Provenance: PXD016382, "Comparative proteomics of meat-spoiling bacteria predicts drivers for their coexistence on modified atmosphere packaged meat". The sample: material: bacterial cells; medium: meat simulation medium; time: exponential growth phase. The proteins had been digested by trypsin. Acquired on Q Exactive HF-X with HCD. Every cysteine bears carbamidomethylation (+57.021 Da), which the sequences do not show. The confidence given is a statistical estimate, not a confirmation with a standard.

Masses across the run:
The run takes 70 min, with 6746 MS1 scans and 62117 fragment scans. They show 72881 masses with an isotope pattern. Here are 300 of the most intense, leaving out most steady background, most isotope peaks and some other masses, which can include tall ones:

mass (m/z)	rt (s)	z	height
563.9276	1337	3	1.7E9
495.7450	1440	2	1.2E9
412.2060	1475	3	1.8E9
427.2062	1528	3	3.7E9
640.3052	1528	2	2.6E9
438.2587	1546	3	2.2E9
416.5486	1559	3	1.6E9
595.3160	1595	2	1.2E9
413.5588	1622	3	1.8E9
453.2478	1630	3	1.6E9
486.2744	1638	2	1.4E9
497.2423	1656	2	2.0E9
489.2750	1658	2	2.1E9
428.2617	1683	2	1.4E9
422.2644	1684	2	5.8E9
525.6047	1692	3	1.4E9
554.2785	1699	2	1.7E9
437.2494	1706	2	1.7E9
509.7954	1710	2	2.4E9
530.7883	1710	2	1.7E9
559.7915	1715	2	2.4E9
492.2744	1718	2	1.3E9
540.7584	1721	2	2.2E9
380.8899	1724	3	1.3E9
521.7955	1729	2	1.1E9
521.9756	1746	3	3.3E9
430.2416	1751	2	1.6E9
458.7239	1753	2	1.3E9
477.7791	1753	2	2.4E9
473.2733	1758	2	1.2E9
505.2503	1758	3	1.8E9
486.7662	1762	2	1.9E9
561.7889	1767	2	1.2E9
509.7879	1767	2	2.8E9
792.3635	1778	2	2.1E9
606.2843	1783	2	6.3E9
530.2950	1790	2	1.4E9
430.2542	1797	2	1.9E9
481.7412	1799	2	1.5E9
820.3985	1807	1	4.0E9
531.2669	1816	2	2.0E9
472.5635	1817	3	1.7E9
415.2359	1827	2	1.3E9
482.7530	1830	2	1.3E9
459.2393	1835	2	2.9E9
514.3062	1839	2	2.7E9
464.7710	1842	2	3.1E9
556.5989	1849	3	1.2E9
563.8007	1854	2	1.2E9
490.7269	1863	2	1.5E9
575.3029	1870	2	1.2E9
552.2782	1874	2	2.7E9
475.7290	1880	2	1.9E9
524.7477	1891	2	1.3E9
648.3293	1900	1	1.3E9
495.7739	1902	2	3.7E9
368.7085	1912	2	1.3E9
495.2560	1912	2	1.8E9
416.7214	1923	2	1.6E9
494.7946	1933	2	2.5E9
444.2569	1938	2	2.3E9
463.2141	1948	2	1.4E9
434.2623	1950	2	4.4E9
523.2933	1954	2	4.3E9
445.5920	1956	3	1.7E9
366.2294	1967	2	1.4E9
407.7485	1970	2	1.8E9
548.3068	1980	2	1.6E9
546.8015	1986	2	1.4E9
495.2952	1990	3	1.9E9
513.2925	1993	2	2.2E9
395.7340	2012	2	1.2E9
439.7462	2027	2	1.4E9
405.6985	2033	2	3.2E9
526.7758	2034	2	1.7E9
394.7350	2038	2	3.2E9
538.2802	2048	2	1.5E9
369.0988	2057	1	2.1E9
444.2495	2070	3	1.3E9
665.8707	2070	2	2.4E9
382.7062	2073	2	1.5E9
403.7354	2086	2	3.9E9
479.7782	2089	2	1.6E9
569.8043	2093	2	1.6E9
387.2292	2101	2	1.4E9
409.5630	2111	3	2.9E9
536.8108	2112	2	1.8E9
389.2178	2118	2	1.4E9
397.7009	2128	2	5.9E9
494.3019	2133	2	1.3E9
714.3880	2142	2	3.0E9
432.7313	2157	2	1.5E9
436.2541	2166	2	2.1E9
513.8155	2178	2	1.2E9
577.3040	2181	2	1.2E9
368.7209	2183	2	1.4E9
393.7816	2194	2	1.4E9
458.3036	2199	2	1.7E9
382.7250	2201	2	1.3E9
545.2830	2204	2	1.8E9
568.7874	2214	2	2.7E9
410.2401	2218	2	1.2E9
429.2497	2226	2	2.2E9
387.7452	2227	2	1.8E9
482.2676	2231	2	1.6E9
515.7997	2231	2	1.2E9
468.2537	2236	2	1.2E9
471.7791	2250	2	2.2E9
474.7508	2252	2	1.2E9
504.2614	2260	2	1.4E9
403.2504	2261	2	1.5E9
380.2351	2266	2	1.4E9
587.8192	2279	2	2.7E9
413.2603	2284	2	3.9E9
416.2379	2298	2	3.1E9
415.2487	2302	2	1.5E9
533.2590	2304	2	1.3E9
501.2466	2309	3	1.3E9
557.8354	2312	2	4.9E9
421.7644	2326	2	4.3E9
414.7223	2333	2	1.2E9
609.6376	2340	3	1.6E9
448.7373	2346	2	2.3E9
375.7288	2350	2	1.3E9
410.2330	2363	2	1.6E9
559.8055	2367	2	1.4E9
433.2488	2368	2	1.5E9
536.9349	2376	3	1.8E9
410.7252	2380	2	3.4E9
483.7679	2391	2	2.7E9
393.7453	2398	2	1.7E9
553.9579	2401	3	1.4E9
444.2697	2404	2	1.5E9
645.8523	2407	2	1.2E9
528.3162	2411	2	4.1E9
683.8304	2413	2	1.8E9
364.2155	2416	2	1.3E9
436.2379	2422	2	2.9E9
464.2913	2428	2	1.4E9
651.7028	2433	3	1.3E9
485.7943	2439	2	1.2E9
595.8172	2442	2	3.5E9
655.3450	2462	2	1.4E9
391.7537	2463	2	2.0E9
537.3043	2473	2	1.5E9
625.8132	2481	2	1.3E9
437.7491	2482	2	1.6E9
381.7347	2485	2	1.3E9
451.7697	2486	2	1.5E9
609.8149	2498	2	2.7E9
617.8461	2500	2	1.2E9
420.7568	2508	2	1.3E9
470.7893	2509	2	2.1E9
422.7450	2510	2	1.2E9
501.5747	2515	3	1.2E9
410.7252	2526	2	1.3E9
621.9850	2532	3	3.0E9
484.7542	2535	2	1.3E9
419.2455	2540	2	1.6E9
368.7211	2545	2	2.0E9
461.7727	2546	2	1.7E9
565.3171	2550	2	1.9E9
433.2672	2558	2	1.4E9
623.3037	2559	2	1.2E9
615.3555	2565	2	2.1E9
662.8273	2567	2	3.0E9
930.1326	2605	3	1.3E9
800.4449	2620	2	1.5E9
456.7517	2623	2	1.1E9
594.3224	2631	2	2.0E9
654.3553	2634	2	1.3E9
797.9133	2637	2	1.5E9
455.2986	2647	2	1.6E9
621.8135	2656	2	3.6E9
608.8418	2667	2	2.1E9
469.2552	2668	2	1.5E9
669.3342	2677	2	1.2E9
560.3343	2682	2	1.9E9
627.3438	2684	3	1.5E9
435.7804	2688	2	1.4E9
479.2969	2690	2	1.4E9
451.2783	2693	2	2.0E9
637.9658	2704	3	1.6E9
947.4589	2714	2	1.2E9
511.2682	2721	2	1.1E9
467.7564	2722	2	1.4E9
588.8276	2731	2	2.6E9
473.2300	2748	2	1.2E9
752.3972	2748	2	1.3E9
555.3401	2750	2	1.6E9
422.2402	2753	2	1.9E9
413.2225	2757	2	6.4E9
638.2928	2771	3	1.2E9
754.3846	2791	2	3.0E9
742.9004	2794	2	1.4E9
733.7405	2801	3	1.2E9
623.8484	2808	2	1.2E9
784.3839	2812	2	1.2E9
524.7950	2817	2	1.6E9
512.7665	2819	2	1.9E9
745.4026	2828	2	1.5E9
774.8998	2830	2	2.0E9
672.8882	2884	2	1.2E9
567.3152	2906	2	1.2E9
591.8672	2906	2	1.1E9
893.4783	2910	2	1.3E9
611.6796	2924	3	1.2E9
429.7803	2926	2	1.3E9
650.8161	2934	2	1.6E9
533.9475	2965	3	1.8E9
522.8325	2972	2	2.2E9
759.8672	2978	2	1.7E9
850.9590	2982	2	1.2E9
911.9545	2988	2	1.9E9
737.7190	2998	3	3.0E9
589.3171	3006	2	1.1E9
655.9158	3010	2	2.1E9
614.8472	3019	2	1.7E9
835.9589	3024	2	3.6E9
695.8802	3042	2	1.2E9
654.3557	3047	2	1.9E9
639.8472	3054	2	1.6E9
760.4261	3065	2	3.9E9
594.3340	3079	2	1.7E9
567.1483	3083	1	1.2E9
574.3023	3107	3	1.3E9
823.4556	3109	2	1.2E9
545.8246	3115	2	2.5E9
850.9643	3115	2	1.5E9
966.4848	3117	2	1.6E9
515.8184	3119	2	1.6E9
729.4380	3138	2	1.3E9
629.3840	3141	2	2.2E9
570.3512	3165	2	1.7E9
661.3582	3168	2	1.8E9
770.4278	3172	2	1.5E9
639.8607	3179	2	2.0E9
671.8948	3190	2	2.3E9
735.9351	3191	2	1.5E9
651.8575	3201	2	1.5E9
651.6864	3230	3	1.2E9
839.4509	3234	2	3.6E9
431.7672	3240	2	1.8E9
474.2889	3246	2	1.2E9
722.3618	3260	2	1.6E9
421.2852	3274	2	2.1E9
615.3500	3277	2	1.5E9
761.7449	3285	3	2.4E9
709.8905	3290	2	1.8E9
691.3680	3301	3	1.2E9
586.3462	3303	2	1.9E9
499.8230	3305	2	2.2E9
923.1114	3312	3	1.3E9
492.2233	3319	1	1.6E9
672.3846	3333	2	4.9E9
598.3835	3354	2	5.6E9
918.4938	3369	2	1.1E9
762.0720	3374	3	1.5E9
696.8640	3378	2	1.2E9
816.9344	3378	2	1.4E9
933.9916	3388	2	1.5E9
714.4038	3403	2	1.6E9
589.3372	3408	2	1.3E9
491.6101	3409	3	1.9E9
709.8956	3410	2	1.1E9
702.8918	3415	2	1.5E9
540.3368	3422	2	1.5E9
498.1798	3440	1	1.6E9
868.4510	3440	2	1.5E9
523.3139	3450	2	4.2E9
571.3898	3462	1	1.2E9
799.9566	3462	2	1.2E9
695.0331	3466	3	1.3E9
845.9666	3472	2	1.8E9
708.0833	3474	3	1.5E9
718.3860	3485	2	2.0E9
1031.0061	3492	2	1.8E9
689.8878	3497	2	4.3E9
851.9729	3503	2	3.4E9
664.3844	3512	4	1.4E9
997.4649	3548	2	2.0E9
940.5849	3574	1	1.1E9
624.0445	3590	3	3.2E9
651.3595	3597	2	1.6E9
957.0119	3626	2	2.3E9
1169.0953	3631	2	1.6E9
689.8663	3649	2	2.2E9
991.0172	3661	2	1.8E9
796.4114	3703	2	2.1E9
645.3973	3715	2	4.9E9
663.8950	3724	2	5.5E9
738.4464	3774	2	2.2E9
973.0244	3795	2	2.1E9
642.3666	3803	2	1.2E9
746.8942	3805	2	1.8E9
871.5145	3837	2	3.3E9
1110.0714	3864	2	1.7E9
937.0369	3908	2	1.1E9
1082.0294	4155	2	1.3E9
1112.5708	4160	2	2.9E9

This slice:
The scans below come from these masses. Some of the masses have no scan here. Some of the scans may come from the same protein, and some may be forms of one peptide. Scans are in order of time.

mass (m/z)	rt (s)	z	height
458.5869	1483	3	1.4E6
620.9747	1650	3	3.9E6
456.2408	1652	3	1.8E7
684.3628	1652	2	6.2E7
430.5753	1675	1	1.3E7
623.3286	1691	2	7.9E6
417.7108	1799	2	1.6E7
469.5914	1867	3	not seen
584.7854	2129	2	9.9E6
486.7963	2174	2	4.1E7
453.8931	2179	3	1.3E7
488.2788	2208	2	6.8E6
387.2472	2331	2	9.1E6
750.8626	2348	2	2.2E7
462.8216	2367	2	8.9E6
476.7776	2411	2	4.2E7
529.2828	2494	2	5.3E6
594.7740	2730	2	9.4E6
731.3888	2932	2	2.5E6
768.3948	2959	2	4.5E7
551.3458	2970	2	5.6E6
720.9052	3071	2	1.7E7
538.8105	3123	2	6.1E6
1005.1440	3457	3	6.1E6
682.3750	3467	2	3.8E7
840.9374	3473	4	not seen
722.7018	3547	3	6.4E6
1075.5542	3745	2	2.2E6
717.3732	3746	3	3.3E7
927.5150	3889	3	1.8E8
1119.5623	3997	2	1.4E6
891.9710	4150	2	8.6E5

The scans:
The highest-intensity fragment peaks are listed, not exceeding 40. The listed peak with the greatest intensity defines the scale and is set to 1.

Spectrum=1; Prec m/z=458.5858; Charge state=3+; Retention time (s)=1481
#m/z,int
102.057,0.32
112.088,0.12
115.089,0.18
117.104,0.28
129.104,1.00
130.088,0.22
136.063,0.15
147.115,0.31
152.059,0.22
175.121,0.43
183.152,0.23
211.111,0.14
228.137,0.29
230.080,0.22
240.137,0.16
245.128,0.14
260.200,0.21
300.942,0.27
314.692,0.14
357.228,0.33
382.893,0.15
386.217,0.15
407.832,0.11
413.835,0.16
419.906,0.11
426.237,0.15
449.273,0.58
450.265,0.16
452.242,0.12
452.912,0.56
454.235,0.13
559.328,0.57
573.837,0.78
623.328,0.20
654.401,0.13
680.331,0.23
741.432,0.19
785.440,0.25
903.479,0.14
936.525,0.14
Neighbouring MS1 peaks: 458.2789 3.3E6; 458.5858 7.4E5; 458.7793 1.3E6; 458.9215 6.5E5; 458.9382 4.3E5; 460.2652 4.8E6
Marked peaks:
y(1)	147.115
y(2)	260.200
y(7)	903.479
y(7)^2	452.242
y(10)^2	623.328
y(1)-H2O	129.104
y(1)-NH3	130.088
y(5)-NH3^2	314.692
b(4)-NH3	454.235
parent-NH3^3	452.912
E immonium	102.057
Possible peptides:
  KDNLEEQKELK (fairly confident, 90%)

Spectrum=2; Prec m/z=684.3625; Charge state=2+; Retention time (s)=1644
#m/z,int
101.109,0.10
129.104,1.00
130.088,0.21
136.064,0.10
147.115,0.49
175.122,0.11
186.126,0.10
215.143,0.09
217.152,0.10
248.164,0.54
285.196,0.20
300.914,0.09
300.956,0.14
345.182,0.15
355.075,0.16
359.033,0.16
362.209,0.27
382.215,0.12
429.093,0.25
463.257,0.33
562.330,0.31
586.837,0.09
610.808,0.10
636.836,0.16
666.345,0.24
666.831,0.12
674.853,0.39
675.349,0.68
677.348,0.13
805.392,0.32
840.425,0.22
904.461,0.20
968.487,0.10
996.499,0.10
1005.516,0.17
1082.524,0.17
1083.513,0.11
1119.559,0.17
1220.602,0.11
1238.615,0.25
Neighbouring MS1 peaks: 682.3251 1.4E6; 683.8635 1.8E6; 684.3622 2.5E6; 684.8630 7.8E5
Marked peaks:
y(1)	147.115
y(2)	248.164
y(3)	362.209
y(4)	463.257
y(5)	562.330
y(6)	677.348
y(7)	840.425
y(8)	968.487
y(9)	1082.524
y(11)	1238.615
b(2)	186.126
b(3)	285.196
b(7)	805.392
b(8)	904.461
b(9)	1005.516
b(10)	1119.559
b(11)	1220.602
b(11)^2	610.808
y(1)-H2O	129.104
y(1)-NH3	130.088
y(3)-NH3	345.182
b(4)-NH3	382.215
a(1)	101.109
parent-H2O^2	674.853
parent-NH3^2	675.349
Possible peptides:
  KGVNQYDVTNTK via the M+1 peak (confident, 99%)

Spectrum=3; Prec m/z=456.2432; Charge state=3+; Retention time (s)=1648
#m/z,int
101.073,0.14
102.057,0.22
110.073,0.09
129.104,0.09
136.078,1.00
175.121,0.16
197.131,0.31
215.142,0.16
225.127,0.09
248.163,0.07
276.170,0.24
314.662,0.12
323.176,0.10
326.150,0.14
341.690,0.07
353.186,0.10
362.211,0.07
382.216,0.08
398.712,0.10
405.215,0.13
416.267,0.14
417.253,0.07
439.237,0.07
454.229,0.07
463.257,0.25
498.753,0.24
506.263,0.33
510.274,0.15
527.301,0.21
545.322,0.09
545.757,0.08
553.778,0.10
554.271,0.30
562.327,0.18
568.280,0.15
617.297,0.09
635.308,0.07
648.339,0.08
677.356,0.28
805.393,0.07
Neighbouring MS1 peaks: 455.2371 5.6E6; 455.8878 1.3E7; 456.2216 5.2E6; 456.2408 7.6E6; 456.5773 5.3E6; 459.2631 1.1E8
Marked peaks:
y(2)	248.163
y(3)	362.211
y(4)	463.257
y(5)	562.327
y(6)	677.356
b(5)	527.301
b(7)	805.393
y(1)-H2O	129.104
b(4)-NH3	382.216
b(5)-NH3	510.274
Q immonium	101.073
Y immonium	136.078
Possible peptides:
  KGVNQYDVTNTK (confident, 99%)

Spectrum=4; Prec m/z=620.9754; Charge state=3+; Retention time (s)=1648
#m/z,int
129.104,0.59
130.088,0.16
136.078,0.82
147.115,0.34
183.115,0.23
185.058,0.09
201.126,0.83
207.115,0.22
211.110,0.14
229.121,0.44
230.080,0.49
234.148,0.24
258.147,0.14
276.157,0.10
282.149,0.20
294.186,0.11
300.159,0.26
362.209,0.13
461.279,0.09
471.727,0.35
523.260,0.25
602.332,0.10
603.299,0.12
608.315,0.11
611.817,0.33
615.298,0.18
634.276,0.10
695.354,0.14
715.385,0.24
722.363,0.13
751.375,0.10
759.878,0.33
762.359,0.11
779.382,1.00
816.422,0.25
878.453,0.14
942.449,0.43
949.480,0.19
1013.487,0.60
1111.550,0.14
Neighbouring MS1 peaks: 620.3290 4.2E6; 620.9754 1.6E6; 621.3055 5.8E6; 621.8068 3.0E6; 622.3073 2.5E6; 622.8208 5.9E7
Marked peaks:
y(1)	147.115
y(2)	276.157
y(5)	634.276
y(11)^2	695.354
y(12)^2	759.878
y(13)^2	816.422
b(2)	230.080
y(1)-H2O	129.104
y(1)-NH3	130.088
y(2)-H2O	258.147
parent-NH3^3	615.298
Possible peptides:
  DNLEEQKELKDNEEK (confident, 99%)
Further peaks fit a co-eluting peptide: EVAYGNM[Oxidation]VQSK/2 at m/z 621.30, with b(2) 229.121, y(2) 234.148, b(3) 300.159, y(3) 362.209, y(4) 461.279, y(5) 608.315, y(6) 722.363, y(7) 779.382, y(8) 942.449, y(9) 1013.487

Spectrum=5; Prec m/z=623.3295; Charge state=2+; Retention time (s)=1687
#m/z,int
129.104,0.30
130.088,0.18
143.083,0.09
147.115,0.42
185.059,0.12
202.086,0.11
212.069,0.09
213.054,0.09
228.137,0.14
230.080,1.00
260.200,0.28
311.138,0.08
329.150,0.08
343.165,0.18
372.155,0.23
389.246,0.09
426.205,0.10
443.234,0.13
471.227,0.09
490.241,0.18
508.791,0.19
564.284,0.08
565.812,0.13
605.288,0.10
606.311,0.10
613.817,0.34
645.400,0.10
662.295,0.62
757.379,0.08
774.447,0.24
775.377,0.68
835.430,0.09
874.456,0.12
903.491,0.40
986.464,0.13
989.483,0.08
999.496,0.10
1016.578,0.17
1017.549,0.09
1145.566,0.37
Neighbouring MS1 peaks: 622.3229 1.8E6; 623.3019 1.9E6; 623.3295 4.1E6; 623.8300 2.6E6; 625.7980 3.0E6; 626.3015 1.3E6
Relative to scan 1, the neutral mass is about 128.09 Da lighter. The peaks in common include scan 1's y(1), y(2) and y(7).
Marked peaks:
y(1)	147.115
y(2)	260.200
y(3)	389.246
y(5)	645.400
y(6)	774.447
y(7)	903.491
y(8)	1016.578
y(8)^2	508.791
y(9)^2	565.812
b(2)	230.080
b(3)	343.165
b(8)	986.464
y(1)-H2O	129.104
y(1)-NH3	130.088
b(2)-H2O	212.069
b(2)-NH3	213.054
a(2)	202.086
int(NL)	228.137
Possible peptides:
  DNLEEQKELK (confident, 99%)

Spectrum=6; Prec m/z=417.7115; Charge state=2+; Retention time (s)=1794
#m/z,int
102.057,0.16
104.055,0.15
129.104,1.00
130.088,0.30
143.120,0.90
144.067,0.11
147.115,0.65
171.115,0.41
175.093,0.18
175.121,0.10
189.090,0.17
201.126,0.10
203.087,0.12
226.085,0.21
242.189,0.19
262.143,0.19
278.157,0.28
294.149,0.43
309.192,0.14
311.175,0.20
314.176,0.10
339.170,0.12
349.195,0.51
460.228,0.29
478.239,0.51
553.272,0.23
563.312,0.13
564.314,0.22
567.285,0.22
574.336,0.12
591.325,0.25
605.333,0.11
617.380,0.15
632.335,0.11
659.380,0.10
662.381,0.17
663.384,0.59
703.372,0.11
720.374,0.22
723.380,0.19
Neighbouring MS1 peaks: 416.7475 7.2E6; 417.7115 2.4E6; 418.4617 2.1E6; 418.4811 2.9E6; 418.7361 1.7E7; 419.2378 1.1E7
Marked peaks:
y(1)	147.115
y(2)	278.157
y(3)	349.195
y(4)	478.239
y(5)	591.325
y(1)-H2O	129.104
y(1)-NH3	130.088
y(4)-H2O	460.228
b(2)-H2O	226.085
b(3)-H2O	339.170
a(1)	102.057
int(IEA)	314.176
M immonium	104.055
Possible peptides:
  ENIEAMK (confident, 98%)

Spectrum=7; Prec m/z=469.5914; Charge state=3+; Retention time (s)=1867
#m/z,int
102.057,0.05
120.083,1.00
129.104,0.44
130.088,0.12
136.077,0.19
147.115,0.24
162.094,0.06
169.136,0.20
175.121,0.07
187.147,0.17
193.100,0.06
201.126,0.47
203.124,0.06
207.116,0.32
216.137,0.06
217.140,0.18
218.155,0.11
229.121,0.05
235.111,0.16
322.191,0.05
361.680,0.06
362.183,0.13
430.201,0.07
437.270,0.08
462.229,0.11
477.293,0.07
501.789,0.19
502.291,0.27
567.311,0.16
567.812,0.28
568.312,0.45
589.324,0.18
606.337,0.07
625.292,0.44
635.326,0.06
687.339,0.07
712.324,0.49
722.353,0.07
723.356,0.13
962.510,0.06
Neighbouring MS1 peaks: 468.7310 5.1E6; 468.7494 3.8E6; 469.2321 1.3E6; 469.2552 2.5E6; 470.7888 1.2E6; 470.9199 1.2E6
Marked peaks:
y(1)	147.115
y(4)	477.293
y(5)	606.337
y(8)	962.510
y(10)^2	589.324
b(2)	229.121
b(6)	687.339
y(1)-H2O	129.104
y(1)-NH3	130.088
a(2)	201.126
E immonium	102.057
Possible peptides:
  DISKENIEAMKK via the M+1 peak (fairly confident, 95%)

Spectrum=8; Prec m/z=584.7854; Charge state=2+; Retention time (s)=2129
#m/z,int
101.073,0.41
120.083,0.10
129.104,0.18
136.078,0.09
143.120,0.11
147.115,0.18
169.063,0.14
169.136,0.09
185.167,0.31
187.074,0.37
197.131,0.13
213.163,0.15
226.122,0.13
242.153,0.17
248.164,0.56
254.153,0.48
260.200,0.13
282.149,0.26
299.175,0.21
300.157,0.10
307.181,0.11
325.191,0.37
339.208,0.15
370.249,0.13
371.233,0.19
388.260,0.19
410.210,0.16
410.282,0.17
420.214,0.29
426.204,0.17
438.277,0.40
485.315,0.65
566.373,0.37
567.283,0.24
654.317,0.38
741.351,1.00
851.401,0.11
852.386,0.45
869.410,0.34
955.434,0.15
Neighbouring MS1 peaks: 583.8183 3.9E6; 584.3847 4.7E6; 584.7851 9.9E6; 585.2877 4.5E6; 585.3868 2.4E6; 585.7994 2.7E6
Marked peaks:
y(1)	147.115
y(2)	248.164
y(4)	420.214
y(5)	567.283
y(6)	654.317
y(7)	741.351
y(8)	869.410
b(2)	187.074
b(3)	300.157
y(1)-H2O	129.104
y(8)-H2O	851.401
y(8)-NH3	852.386
y(8)-H2O^2	426.204
b(2)-H2O	169.063
b(3)-H2O	282.149
b(4)-H2O	410.210
int(IQ)	242.153
int(GIQ)	299.175
Q immonium	101.073
F immonium	120.083
Possible peptides:
  EGIQSSFGDTK (confident, 99%)

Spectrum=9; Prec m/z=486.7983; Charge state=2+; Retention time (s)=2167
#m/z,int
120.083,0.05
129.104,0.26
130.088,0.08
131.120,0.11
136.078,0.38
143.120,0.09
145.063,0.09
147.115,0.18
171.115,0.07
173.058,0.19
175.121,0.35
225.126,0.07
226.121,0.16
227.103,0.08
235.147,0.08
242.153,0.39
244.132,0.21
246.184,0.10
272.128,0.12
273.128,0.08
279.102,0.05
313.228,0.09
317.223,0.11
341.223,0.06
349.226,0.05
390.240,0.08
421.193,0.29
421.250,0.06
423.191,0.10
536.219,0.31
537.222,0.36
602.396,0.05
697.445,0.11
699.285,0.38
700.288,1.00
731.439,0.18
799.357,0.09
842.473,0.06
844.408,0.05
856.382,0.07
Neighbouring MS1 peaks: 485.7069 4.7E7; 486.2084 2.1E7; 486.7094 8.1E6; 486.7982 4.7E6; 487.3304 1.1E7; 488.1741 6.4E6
Marked peaks: -
Possible peptides: unidentified

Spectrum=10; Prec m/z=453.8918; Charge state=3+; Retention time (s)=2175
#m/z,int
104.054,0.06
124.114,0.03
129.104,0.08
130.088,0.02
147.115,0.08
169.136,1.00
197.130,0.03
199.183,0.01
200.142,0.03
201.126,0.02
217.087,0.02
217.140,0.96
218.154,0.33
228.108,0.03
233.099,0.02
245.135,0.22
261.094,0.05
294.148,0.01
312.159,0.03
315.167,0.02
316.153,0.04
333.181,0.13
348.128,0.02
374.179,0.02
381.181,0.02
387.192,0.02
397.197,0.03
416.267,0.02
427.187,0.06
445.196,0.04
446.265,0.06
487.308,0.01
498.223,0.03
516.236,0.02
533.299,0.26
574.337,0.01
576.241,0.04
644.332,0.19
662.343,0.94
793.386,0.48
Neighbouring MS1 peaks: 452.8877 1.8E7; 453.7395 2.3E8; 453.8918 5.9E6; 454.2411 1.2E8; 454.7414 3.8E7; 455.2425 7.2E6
Marked peaks: -
Possible peptides: not identified

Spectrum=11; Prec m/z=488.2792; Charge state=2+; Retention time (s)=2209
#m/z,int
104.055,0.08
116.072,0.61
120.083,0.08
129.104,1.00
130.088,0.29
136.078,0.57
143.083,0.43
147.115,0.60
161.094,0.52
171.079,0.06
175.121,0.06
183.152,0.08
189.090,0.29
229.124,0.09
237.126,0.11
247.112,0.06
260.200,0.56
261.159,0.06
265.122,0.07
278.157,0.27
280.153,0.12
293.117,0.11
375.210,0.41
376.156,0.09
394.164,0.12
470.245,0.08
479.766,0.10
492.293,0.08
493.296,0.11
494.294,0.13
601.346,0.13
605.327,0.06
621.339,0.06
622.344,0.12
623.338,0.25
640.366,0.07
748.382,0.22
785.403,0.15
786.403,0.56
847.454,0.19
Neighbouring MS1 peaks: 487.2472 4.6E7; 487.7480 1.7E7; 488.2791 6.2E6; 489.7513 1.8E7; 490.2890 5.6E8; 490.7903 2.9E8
Marked peaks:
y(1)	147.115
y(2)	278.157
y(3)	375.210
y(6)	748.382
y(7)	847.454
b(5)	601.346
y(1)-H2O	129.104
y(1)-NH3	130.088
b(4)-H2O	470.245
parent-NH3^2	479.766
M immonium	104.055
Possible peptides:
  KVEMLPMK (confident, 99%)

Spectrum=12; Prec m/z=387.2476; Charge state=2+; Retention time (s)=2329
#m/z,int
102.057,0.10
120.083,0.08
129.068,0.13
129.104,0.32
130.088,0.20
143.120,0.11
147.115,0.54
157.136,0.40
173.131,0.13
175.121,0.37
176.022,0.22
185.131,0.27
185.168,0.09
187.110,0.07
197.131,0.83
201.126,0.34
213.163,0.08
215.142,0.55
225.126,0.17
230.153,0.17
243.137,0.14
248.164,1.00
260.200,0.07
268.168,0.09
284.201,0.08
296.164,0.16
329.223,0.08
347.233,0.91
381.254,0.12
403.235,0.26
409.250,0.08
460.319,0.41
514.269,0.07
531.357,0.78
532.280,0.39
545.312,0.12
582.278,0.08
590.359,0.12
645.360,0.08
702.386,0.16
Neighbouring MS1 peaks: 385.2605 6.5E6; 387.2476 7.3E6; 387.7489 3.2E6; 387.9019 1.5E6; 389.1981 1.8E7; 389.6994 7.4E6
Marked peaks:
y(1)	147.115
y(2)	248.164
y(3)	347.233
y(4)	460.319
y(5)	531.357
b(2)	243.137
y(1)-H2O	129.104
y(1)-NH3	130.088
y(2)-H2O	230.153
y(3)-H2O	329.223
b(2)-H2O	225.126
b(3)-H2O	296.164
b(4)-H2O	409.250
a(1)	102.057
a(2)	215.142
int(LA-CO)	157.136
int(VT-CO)	173.131
int(LA)	185.131
int(LV-CO)	185.168
int(VT)	201.126
int(LV)	213.163
int(ALV)	284.201
Possible peptides:
  ELALVTK (fairly confident, 95%)

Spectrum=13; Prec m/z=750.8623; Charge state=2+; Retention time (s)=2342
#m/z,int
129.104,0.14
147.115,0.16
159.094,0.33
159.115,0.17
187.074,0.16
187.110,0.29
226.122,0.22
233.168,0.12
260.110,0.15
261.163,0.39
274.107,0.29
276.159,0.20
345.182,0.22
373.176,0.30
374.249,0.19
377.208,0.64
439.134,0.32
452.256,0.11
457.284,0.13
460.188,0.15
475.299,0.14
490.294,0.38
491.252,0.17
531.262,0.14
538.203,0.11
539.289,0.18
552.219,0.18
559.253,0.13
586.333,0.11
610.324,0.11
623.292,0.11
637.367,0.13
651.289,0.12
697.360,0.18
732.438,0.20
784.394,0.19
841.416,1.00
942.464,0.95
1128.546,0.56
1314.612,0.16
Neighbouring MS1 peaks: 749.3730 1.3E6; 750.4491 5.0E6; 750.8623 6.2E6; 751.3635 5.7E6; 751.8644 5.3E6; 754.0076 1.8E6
Marked peaks:
y(1)	147.115
y(4)	452.256
y(5)	539.289
y(6)	610.324
y(7)	697.360
y(8)	784.394
y(9)	841.416
y(10)	942.464
y(11)	1128.546
y(13)	1314.612
b(2)	187.110
b(4)	373.176
b(5)	559.253
y(1)-H2O	129.104
b(3)-H2O	226.122
a(2)	159.115
a(4)	345.182
a(5)	531.262
int(GE)	187.074
int(SGE)	274.107
int(SGEW)	460.188
W immonium	159.094
Possible peptides:
  VSGEWTGSSASGTFK (confident, 99%)

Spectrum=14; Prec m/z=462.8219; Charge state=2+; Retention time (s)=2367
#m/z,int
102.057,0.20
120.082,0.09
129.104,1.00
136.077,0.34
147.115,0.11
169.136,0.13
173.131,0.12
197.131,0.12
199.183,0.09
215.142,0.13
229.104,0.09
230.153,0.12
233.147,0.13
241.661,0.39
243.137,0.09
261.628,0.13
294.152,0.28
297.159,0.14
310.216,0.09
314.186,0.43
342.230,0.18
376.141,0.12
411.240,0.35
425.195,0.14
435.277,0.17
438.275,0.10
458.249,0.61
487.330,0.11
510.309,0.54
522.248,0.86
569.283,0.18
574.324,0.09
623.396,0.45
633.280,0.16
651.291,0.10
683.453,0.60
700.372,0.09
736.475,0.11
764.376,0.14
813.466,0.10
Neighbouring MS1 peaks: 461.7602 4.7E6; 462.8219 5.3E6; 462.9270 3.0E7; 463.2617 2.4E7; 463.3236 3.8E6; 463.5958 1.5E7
Marked peaks:
y(1)	147.115
y(4)	487.330
y(6)	683.453
y(6)^2	342.230
Possible peptides:
  KLPVLQVK (fairly confident, 90%)

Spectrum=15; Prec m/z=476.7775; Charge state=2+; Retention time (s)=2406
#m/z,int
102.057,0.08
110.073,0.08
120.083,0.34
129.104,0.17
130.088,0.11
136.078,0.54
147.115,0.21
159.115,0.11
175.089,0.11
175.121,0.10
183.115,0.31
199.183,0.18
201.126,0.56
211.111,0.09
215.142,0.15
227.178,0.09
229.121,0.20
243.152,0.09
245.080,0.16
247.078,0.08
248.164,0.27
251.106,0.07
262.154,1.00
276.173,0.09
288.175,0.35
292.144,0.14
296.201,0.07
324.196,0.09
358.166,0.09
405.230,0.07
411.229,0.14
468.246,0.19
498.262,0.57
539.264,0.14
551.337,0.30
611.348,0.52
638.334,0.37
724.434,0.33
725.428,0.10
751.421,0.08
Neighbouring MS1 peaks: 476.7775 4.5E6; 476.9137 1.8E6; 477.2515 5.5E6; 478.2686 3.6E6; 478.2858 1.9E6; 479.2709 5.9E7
Marked peaks:
y(1)	147.115
y(2)	248.164
y(3)	411.229
y(4)	498.262
y(5)	611.348
y(6)	724.434
b(2)	229.121
y(1)-H2O	129.104
y(1)-NH3	130.088
b(2)-H2O	211.111
b(3)-H2O	324.196
a(1)	102.057
a(2)	201.126
int(IL-CO)	199.183
int(IL)	227.178
int(SY)	251.106
Y immonium	136.078
Possible peptides:
  EVILSYTK (confident, 99%)

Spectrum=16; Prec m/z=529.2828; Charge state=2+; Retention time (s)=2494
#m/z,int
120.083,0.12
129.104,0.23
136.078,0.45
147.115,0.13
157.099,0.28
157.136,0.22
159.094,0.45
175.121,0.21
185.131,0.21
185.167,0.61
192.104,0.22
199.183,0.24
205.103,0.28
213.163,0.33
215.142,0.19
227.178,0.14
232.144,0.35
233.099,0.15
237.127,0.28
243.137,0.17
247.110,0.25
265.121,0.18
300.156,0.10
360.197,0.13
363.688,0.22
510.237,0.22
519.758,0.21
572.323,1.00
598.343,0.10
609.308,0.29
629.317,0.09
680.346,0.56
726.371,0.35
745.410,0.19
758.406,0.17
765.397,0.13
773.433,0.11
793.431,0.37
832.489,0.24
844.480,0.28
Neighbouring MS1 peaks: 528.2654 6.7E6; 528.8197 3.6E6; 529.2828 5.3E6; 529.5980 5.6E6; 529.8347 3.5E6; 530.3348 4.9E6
Marked peaks:
y(1)	175.121
y(5)	572.323
y(6)	758.406
b(3)	300.156
W immonium	159.094
Possible peptides:
  ADIWPATQR (fairly confident, 90%)

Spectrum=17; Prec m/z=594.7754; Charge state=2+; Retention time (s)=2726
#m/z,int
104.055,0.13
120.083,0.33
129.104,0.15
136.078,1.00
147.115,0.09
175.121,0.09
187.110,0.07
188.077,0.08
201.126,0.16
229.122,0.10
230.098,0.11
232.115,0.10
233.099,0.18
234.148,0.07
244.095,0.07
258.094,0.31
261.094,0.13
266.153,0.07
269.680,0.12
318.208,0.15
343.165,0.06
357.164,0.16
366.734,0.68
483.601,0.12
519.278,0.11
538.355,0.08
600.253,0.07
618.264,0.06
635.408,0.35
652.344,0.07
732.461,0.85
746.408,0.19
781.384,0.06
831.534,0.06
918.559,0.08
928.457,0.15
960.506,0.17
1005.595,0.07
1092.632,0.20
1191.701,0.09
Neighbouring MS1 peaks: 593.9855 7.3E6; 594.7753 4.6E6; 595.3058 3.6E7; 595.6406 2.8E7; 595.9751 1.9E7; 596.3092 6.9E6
Marked peaks:
y(1)	147.115
y(6)	781.384
y(7)	928.457
b(2)	261.094
a(2)	233.099
M immonium	104.055
F immonium	120.083
Possible peptides:
  MEFEEFTQK (fairly confident, 90%)

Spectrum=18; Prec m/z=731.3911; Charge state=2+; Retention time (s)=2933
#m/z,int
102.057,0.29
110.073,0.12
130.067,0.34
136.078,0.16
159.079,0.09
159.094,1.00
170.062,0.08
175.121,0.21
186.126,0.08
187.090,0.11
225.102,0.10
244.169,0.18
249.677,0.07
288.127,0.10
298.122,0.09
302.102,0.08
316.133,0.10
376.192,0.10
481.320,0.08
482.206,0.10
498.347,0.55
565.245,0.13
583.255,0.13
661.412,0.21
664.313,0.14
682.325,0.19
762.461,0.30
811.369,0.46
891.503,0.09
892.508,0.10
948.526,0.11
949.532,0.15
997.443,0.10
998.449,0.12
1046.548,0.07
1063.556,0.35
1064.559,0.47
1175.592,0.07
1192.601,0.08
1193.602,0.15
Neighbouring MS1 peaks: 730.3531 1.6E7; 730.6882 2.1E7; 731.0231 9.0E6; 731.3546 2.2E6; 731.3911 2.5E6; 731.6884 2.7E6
Marked peaks: -
Possible peptides: unassigned

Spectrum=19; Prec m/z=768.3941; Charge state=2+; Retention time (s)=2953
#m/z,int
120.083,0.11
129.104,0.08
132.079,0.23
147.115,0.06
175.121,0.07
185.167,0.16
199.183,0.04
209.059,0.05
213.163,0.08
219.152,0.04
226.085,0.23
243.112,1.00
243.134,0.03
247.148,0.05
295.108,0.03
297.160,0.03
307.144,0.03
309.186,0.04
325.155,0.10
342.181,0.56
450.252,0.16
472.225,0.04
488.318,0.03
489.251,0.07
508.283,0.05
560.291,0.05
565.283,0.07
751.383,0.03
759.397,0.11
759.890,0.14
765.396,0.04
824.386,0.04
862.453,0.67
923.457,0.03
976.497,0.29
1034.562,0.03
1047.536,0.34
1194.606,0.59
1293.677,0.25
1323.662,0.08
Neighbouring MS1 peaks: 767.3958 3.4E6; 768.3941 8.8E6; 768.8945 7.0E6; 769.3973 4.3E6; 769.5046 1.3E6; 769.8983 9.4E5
Marked peaks:
y(1)	175.121
y(3)	450.252
y(4)	565.283
y(6)	765.396
y(7)	862.453
y(8)	976.497
y(9)	1047.536
y(10)	1194.606
y(11)	1293.677
b(2)	243.112
b(3)	342.181
b(4)	489.251
b(5)	560.291
b(2)-NH3	226.085
b(3)-NH3	325.155
b(4)-NH3	472.225
int(VF-CO)	219.152
int(VF)	247.148
F immonium	120.083
Possible peptides:
  NQVFANPSLDFQR (confident, 99%)

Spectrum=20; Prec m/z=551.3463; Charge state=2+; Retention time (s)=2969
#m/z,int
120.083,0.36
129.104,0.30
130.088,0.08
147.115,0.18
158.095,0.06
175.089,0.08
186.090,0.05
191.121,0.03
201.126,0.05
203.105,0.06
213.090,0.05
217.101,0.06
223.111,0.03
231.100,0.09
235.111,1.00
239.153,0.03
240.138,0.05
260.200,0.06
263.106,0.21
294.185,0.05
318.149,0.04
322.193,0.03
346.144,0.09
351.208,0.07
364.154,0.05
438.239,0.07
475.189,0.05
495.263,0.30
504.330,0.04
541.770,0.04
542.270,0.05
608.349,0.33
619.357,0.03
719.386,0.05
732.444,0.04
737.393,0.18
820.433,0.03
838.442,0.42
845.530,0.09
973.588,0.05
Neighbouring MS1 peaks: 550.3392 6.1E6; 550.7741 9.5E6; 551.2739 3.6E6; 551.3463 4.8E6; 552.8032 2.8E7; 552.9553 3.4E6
Marked peaks:
y(1)	147.115
y(2)	260.200
y(4)	504.330
y(5)	619.357
y(6)	732.444
y(7)	845.530
y(8)	973.588
y(1)-H2O	129.104
y(1)-NH3	130.088
b(2)-H2O	239.153
b(2)-NH3	240.138
Possible peptides:
  KQIIDLMLK (fairly confident, 90%)

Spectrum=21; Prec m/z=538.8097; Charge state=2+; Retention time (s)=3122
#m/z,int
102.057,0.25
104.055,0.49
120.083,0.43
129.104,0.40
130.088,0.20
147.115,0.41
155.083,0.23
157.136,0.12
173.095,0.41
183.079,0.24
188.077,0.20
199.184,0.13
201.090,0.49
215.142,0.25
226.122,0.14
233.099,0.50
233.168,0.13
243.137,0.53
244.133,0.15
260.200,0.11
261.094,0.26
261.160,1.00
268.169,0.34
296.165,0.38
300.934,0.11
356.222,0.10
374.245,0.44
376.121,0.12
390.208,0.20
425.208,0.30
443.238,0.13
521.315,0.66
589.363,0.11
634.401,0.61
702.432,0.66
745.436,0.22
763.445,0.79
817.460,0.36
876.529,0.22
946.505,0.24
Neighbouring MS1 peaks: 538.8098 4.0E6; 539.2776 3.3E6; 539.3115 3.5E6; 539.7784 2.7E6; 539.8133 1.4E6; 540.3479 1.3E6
Marked peaks:
y(1)	147.115
y(2)	261.160
y(3)	374.245
y(4)	521.315
y(5)	634.401
y(6)	763.445
y(7)	876.529
b(2)	201.090
y(1)-H2O	129.104
y(1)-NH3	130.088
y(2)-NH3	244.133
y(6)-H2O	745.436
b(2)-H2O	183.079
b(3)-H2O	296.165
b(4)-H2O	425.208
a(1)	102.057
a(2)	173.095
int(IE-CO)	215.142
int(IE)	243.137
int(IEL)	356.222
int(ELF)	390.208
F immonium	120.083
Possible peptides:
  EAIELFINK (confident, 99%)
Further peaks fit a co-eluting peptide: MEDPMTLIK/2 at m/z 539.28, with y(2) 260.200, b(2) 261.094, b(3) 376.121, y(6) 702.432, y(7) 817.460, y(8) 946.505

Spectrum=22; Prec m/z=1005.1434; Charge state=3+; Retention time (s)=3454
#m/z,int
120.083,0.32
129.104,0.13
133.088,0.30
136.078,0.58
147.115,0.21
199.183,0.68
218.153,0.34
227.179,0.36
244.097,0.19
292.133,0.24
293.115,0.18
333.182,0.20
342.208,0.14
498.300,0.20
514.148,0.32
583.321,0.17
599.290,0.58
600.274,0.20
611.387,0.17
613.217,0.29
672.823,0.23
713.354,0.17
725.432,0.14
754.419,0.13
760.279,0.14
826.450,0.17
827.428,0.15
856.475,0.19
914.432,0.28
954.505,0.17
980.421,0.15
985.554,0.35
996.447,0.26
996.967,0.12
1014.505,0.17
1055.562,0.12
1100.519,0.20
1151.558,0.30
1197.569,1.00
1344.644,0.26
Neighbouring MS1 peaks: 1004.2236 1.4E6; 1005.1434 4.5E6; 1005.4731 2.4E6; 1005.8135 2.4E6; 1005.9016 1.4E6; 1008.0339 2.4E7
Marked peaks:
y(1)	147.115
y(2)	218.153
y(3)	333.182
y(5)	583.321
y(8)	914.432
y(9)	1100.519
y(10)	1197.569
y(10)^2	599.290
y(11)	1344.644
y(11)^2	672.823
b(2)	227.179
b(3)	342.208
b(6)	713.354
b(7)	826.450
b(8)	954.505
y(1)-H2O	129.104
a(2)	199.183
int(DQ)	244.097
int(QY)	292.133
int(YE)	293.115
F immonium	120.083
Y immonium	136.078
Possible peptides:
  ILDQENIQYQMYEFPWSEDHIDAK via the M+1 peak (confident, 98%)

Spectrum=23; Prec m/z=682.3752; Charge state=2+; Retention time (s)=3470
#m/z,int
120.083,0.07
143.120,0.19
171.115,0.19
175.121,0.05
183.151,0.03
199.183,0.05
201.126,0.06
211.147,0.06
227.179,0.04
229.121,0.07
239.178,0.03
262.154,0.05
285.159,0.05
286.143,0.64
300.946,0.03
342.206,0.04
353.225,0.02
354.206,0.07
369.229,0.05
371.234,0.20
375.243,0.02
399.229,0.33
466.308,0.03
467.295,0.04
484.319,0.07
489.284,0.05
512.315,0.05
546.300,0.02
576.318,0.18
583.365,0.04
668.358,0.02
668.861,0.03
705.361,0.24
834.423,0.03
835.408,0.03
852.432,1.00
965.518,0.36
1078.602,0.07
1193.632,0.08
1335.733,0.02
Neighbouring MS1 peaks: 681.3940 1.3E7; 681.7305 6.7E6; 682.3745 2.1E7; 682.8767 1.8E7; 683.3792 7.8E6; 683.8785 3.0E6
Marked peaks:
y(1)	175.121
y(2)	262.154
y(3)	375.243
y(4)	489.284
y(5)	576.318
y(6)	705.361
y(7)	852.432
y(8)	965.518
y(9)	1078.602
y(10)	1193.632
b(2)	171.115
b(3)	286.143
b(4)	399.229
b(5)	512.315
y(7)-H2O	834.423
y(7)-NH3	835.408
a(2)	143.120
a(4)	371.234
a(5)	484.319
int(LI-CO)	199.183
int(LS)	201.126
int(LI)	227.179
int(LD)	229.121
int(LDL)	342.206
F immonium	120.083
Possible peptides:
  GLDLIFESNLSR (confident, 99%)

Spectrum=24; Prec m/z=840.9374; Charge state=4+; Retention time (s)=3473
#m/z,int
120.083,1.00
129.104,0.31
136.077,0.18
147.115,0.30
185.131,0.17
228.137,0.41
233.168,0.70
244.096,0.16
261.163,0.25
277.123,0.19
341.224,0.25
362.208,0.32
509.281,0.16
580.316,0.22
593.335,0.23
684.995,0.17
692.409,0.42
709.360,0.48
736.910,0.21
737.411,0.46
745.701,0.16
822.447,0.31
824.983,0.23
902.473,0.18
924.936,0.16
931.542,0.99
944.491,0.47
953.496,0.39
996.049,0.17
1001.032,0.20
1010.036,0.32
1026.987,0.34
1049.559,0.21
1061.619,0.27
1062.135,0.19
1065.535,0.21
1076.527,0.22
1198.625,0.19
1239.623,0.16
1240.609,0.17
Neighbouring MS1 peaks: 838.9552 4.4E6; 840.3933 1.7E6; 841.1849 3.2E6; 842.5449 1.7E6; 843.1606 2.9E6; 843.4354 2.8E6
Marked peaks:
y(1)	147.115
y(3)	362.208
y(4)	509.281
y(5)	580.316
y(6)	709.360
y(7)	822.447
y(9)	1065.535
b(19)^2	953.496
b(20)^2	1010.036
y(1)-H2O	129.104
b(19)-H2O^2	944.491
b(20)-H2O^2	1001.032
int(GEG)	244.096
F immonium	120.083
Possible peptides:
  ISGEGKPLILLHGN[Deamidated]GEDSSIFEDQIEAFSQK via the M+1 peak (fairly confident, 90%)

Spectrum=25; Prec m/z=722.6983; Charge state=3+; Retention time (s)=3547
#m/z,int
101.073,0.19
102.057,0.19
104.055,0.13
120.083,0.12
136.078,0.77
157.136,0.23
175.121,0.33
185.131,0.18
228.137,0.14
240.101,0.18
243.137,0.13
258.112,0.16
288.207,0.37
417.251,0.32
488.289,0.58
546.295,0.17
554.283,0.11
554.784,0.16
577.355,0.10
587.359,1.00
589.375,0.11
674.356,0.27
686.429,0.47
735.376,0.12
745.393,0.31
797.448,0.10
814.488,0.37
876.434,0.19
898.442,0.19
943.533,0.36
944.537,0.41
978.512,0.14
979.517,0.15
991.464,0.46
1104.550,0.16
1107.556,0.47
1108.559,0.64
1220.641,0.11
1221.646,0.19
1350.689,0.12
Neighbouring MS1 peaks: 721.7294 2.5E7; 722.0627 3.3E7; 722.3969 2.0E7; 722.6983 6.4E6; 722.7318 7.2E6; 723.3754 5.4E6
Marked peaks:
b(2)	228.137
M immonium	104.055
F immonium	120.083
Y immonium	136.078
Possible peptides:
  LNDLFHYQLSDINWM[Oxidation]LK (tentative, 40%)
  other (tentative, 60%)

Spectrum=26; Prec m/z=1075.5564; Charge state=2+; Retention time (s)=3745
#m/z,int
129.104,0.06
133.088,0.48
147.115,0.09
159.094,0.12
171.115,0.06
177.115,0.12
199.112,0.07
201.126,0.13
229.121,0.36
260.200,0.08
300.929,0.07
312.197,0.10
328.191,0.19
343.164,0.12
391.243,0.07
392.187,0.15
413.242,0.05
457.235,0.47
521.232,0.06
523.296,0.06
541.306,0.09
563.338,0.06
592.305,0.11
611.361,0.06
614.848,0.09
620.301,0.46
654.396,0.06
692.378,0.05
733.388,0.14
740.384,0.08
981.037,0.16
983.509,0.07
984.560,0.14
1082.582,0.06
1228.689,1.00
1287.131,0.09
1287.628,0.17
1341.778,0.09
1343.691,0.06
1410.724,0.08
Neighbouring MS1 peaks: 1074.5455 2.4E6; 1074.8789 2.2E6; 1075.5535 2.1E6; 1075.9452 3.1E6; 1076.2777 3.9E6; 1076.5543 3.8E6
Marked peaks:
y(1)	147.115
y(2)	260.200
y(3)	391.243
y(11)	1410.724
b(3)	343.164
b(6)	740.384
y(1)-H2O	129.104
W immonium	159.094
Possible peptides:
  LNDLFHYQLSDINWMLK (fairly confident, 85%)
  other (doubtful, 15%)

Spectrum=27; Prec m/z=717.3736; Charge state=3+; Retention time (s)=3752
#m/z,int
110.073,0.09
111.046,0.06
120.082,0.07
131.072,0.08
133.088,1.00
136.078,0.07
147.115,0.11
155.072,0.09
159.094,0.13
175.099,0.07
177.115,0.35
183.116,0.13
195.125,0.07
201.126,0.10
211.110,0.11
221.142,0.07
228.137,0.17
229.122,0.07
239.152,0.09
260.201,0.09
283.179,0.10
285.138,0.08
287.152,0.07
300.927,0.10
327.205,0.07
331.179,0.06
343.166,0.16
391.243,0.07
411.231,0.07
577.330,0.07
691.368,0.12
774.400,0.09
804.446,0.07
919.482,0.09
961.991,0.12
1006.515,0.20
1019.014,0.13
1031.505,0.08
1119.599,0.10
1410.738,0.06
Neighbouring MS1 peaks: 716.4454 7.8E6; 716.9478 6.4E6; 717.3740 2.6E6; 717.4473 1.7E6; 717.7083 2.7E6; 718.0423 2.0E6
The same neutral mass as scan 26, at another charge and at about the same time. Recurring here: that scan's b(3), y(1), y(2), y(3) and y(11).
Marked peaks:
y(1)	147.115
y(2)	260.201
y(3)	391.243
y(4)	577.330
y(5)	691.368
y(6)	804.446
y(7)	919.482
y(8)	1006.515
y(9)	1119.599
y(11)	1410.738
y(12)^2	774.400
y(15)^2	961.991
y(16)^2	1019.014
b(2)	228.137
b(3)	343.166
b(8)	1031.505
b(2)-NH3	211.110
int(LS-H2O)	183.116
int(LS)	201.126
int(DL)	229.122
int(FH)	285.138
H immonium	110.073
F immonium	120.082
Y immonium	136.078
W immonium	159.094
Possible peptides:
  LNDLFHYQLSDINWMLK (confident, 99%)

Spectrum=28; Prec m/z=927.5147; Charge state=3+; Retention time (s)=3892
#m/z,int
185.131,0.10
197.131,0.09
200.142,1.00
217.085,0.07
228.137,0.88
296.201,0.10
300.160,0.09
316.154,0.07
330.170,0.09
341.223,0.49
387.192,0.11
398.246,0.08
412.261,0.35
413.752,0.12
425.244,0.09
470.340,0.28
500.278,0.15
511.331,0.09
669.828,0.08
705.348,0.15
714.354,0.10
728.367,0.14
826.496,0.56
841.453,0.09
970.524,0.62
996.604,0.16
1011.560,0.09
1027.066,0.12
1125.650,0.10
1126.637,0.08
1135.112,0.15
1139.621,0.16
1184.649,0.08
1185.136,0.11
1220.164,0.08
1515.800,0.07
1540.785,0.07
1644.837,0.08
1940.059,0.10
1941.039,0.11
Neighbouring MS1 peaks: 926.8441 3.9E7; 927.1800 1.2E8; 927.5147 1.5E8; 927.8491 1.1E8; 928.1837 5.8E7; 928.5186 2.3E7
Marked peaks: -
Possible peptides: no confident match

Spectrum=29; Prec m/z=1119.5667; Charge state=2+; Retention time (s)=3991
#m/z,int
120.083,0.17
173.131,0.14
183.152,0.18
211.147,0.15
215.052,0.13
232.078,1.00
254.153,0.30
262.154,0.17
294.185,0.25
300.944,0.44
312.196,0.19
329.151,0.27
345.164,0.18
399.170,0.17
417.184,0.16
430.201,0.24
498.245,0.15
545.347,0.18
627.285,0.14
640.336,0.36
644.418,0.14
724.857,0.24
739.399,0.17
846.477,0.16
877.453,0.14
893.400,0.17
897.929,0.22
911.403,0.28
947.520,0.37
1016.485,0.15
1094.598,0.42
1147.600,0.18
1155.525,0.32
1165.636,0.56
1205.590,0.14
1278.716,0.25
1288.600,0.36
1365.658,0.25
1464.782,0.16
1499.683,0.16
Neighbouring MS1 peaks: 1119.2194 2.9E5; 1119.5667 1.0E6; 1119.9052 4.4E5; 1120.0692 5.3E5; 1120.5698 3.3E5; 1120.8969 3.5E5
Marked peaks:
y(2)	262.154
y(5)	545.347
y(6)	644.418
y(8)	846.477
y(9)	947.520
y(10)	1094.598
y(11)	1165.636
y(12)	1278.716
y(14)	1464.782
b(3)	417.184
b(3)-H2O	399.170
b(4)-H2O	498.245
b(5)-H2O	627.285
F immonium	120.083
Possible peptides:
  EWTVEEDALAFTSDVGLISR (confident, 99%)

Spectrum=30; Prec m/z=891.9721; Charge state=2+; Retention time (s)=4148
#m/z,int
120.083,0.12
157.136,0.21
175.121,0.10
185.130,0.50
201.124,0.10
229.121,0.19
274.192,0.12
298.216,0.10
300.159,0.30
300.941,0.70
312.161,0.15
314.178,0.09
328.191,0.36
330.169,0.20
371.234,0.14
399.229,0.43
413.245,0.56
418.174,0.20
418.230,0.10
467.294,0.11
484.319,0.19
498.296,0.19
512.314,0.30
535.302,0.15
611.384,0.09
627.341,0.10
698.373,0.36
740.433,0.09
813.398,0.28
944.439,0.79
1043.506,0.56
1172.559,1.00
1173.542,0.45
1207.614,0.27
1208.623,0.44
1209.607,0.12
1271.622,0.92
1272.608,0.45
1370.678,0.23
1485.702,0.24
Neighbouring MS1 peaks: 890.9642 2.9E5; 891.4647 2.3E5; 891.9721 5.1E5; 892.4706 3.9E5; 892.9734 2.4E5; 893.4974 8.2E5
Marked peaks:
y(1)	175.121
y(2)	274.192
y(4)	535.302
y(5)	698.373
y(6)	813.398
y(7)	944.439
y(8)	1043.506
y(9)	1172.559
y(10)	1271.622
y(11)	1370.678
y(12)	1485.702
b(2)	185.130
b(3)	298.216
b(4)	413.245
b(5)	512.314
b(6)	611.384
b(7)	740.433
a(2)	157.136
a(5)	484.319
int(LD-CO)	201.124
int(LD)	229.121
int(ALD)	300.159
int(LDV)	328.191
int(ALDV)	399.229
F immonium	120.083
Possible peptides:
  LALDVVEVMDYFNVR (confident, 99%)

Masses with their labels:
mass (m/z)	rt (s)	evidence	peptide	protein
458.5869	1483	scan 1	KDNLEEQKELK	Uncharacterized protein (A0A2R7ZR26)
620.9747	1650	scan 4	DNLEEQKELKDNEEK	Uncharacterized protein (A0A2R7ZR26)
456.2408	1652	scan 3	KGVNQYDVTNTK	Uncharacterized protein (A0A2R7ZR26)
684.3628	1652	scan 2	KGVNQYDVTNTK via the M+1 peak	Uncharacterized protein (A0A2R7ZR26)
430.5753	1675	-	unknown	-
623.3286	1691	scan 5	DNLEEQKELK	Uncharacterized protein (A0A2R7ZR26)
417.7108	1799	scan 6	ENIEAMK	Uncharacterized protein (A0A2R7ZR26)
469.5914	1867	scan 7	DISKENIEAMKK via the M+1 peak	Uncharacterized protein (A0A2R7ZR26)
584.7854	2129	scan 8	EGIQSSFGDTK	Uncharacterized protein (A0A2R7ZR26)
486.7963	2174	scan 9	unknown	-
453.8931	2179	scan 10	unknown	-
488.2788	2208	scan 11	KVEMLPMK	Cys-tRNA(Pro)/Cys-tRNA(Cys) deacylase (A0A2R8A1S7)
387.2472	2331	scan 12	ELALVTK	Cys-tRNA(Pro)/Cys-tRNA(Cys) deacylase (A0A2R8A1S7)
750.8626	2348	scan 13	VSGEWTGSSASGTFK	Uncharacterized protein (A0A2R7ZR26)
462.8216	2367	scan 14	KLPVLQVK	Alpha/beta hydrolase (A0A7Z8G3C8)
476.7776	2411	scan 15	EVILSYTK	Uncharacterized protein (A0A2R7ZR26)
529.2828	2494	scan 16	ADIWPATQR	MazG-like protein (A0A7Z8G3U6)
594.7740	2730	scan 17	MEFEEFTQK	MazG-like protein (A0A7Z8G3U6)
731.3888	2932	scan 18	unknown	-
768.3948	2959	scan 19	NQVFANPSLDFQR	Uncharacterized protein (A0A2R7ZR26)
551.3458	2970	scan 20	KQIIDLMLK	Alpha/beta hydrolase (A0A7Z8G3C8)
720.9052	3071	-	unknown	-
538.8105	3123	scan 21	EAIELFINK	MazG-like protein (A0A7Z8G3U6)
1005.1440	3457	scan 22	ILDQENIQYQMYEFPWSEDHIDAK via the M+1 peak	Cys-tRNA(Pro)/Cys-tRNA(Cys) deacylase (A0A2R8A1S7)
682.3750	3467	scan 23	GLDLIFESNLSR	Uncharacterized protein (A0A2R7ZR26)
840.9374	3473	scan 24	ISGEGKPLILLHGN[Deamidated]GEDSSIFEDQIEAFSQK via the M+1 peak	Alpha/beta hydrolase (A0A7Z8G3C8)
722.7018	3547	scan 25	LNDLFHYQLSDINWM[Oxidation]LK (only a guess)	Uncharacterized protein (A0A2R7ZR26), if the peptide is right
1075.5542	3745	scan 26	LNDLFHYQLSDINWMLK	Uncharacterized protein (A0A2R7ZR26)
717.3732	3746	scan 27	LNDLFHYQLSDINWMLK	Uncharacterized protein (A0A2R7ZR26)
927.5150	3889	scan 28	unknown	-
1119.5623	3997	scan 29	EWTVEEDALAFTSDVGLISR	MazG-like protein (A0A7Z8G3U6)
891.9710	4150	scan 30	LALDVVEVMDYFNVR	Alpha/beta hydrolase (A0A7Z8G3C8)

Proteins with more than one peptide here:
- Scans 1, 2, 3, 4, 5, 6, 7, 8, 13, 15, 19, 23, 26 and 27: 12 peptides of Uncharacterized protein (CKN69_03355, A0A2R7ZR26). These scans cover residues 5-20, 98-112, 132-155, 164-175, 189-224 and 232-244 of its 245 residues. Scan 25 may belong here too.
- Scans 11, 12 and 22: 3 peptides of Cys-tRNA(Pro)/Cys-tRNA(Cys) deacylase (CKN69_12885, A0A2R8A1S7). These scans cover residues 14-37, 87-94 and 147-153 of its 161 residues.
- Scans 14, 20, 24 and 30: 4 peptides of Alpha/beta hydrolase (CKN69_13000, A0A7Z8G3C8). These scans cover residues 17-47, 73-87, 129-136 and 156-164 of its 238 residues.
- Scans 16, 17, 21 and 29: 4 peptides of MazG-like protein (CKN69_09095, A0A7Z8G3U6). These scans cover residues 1-9, 28-47, 53-61 and 90-98 of its 104 residues.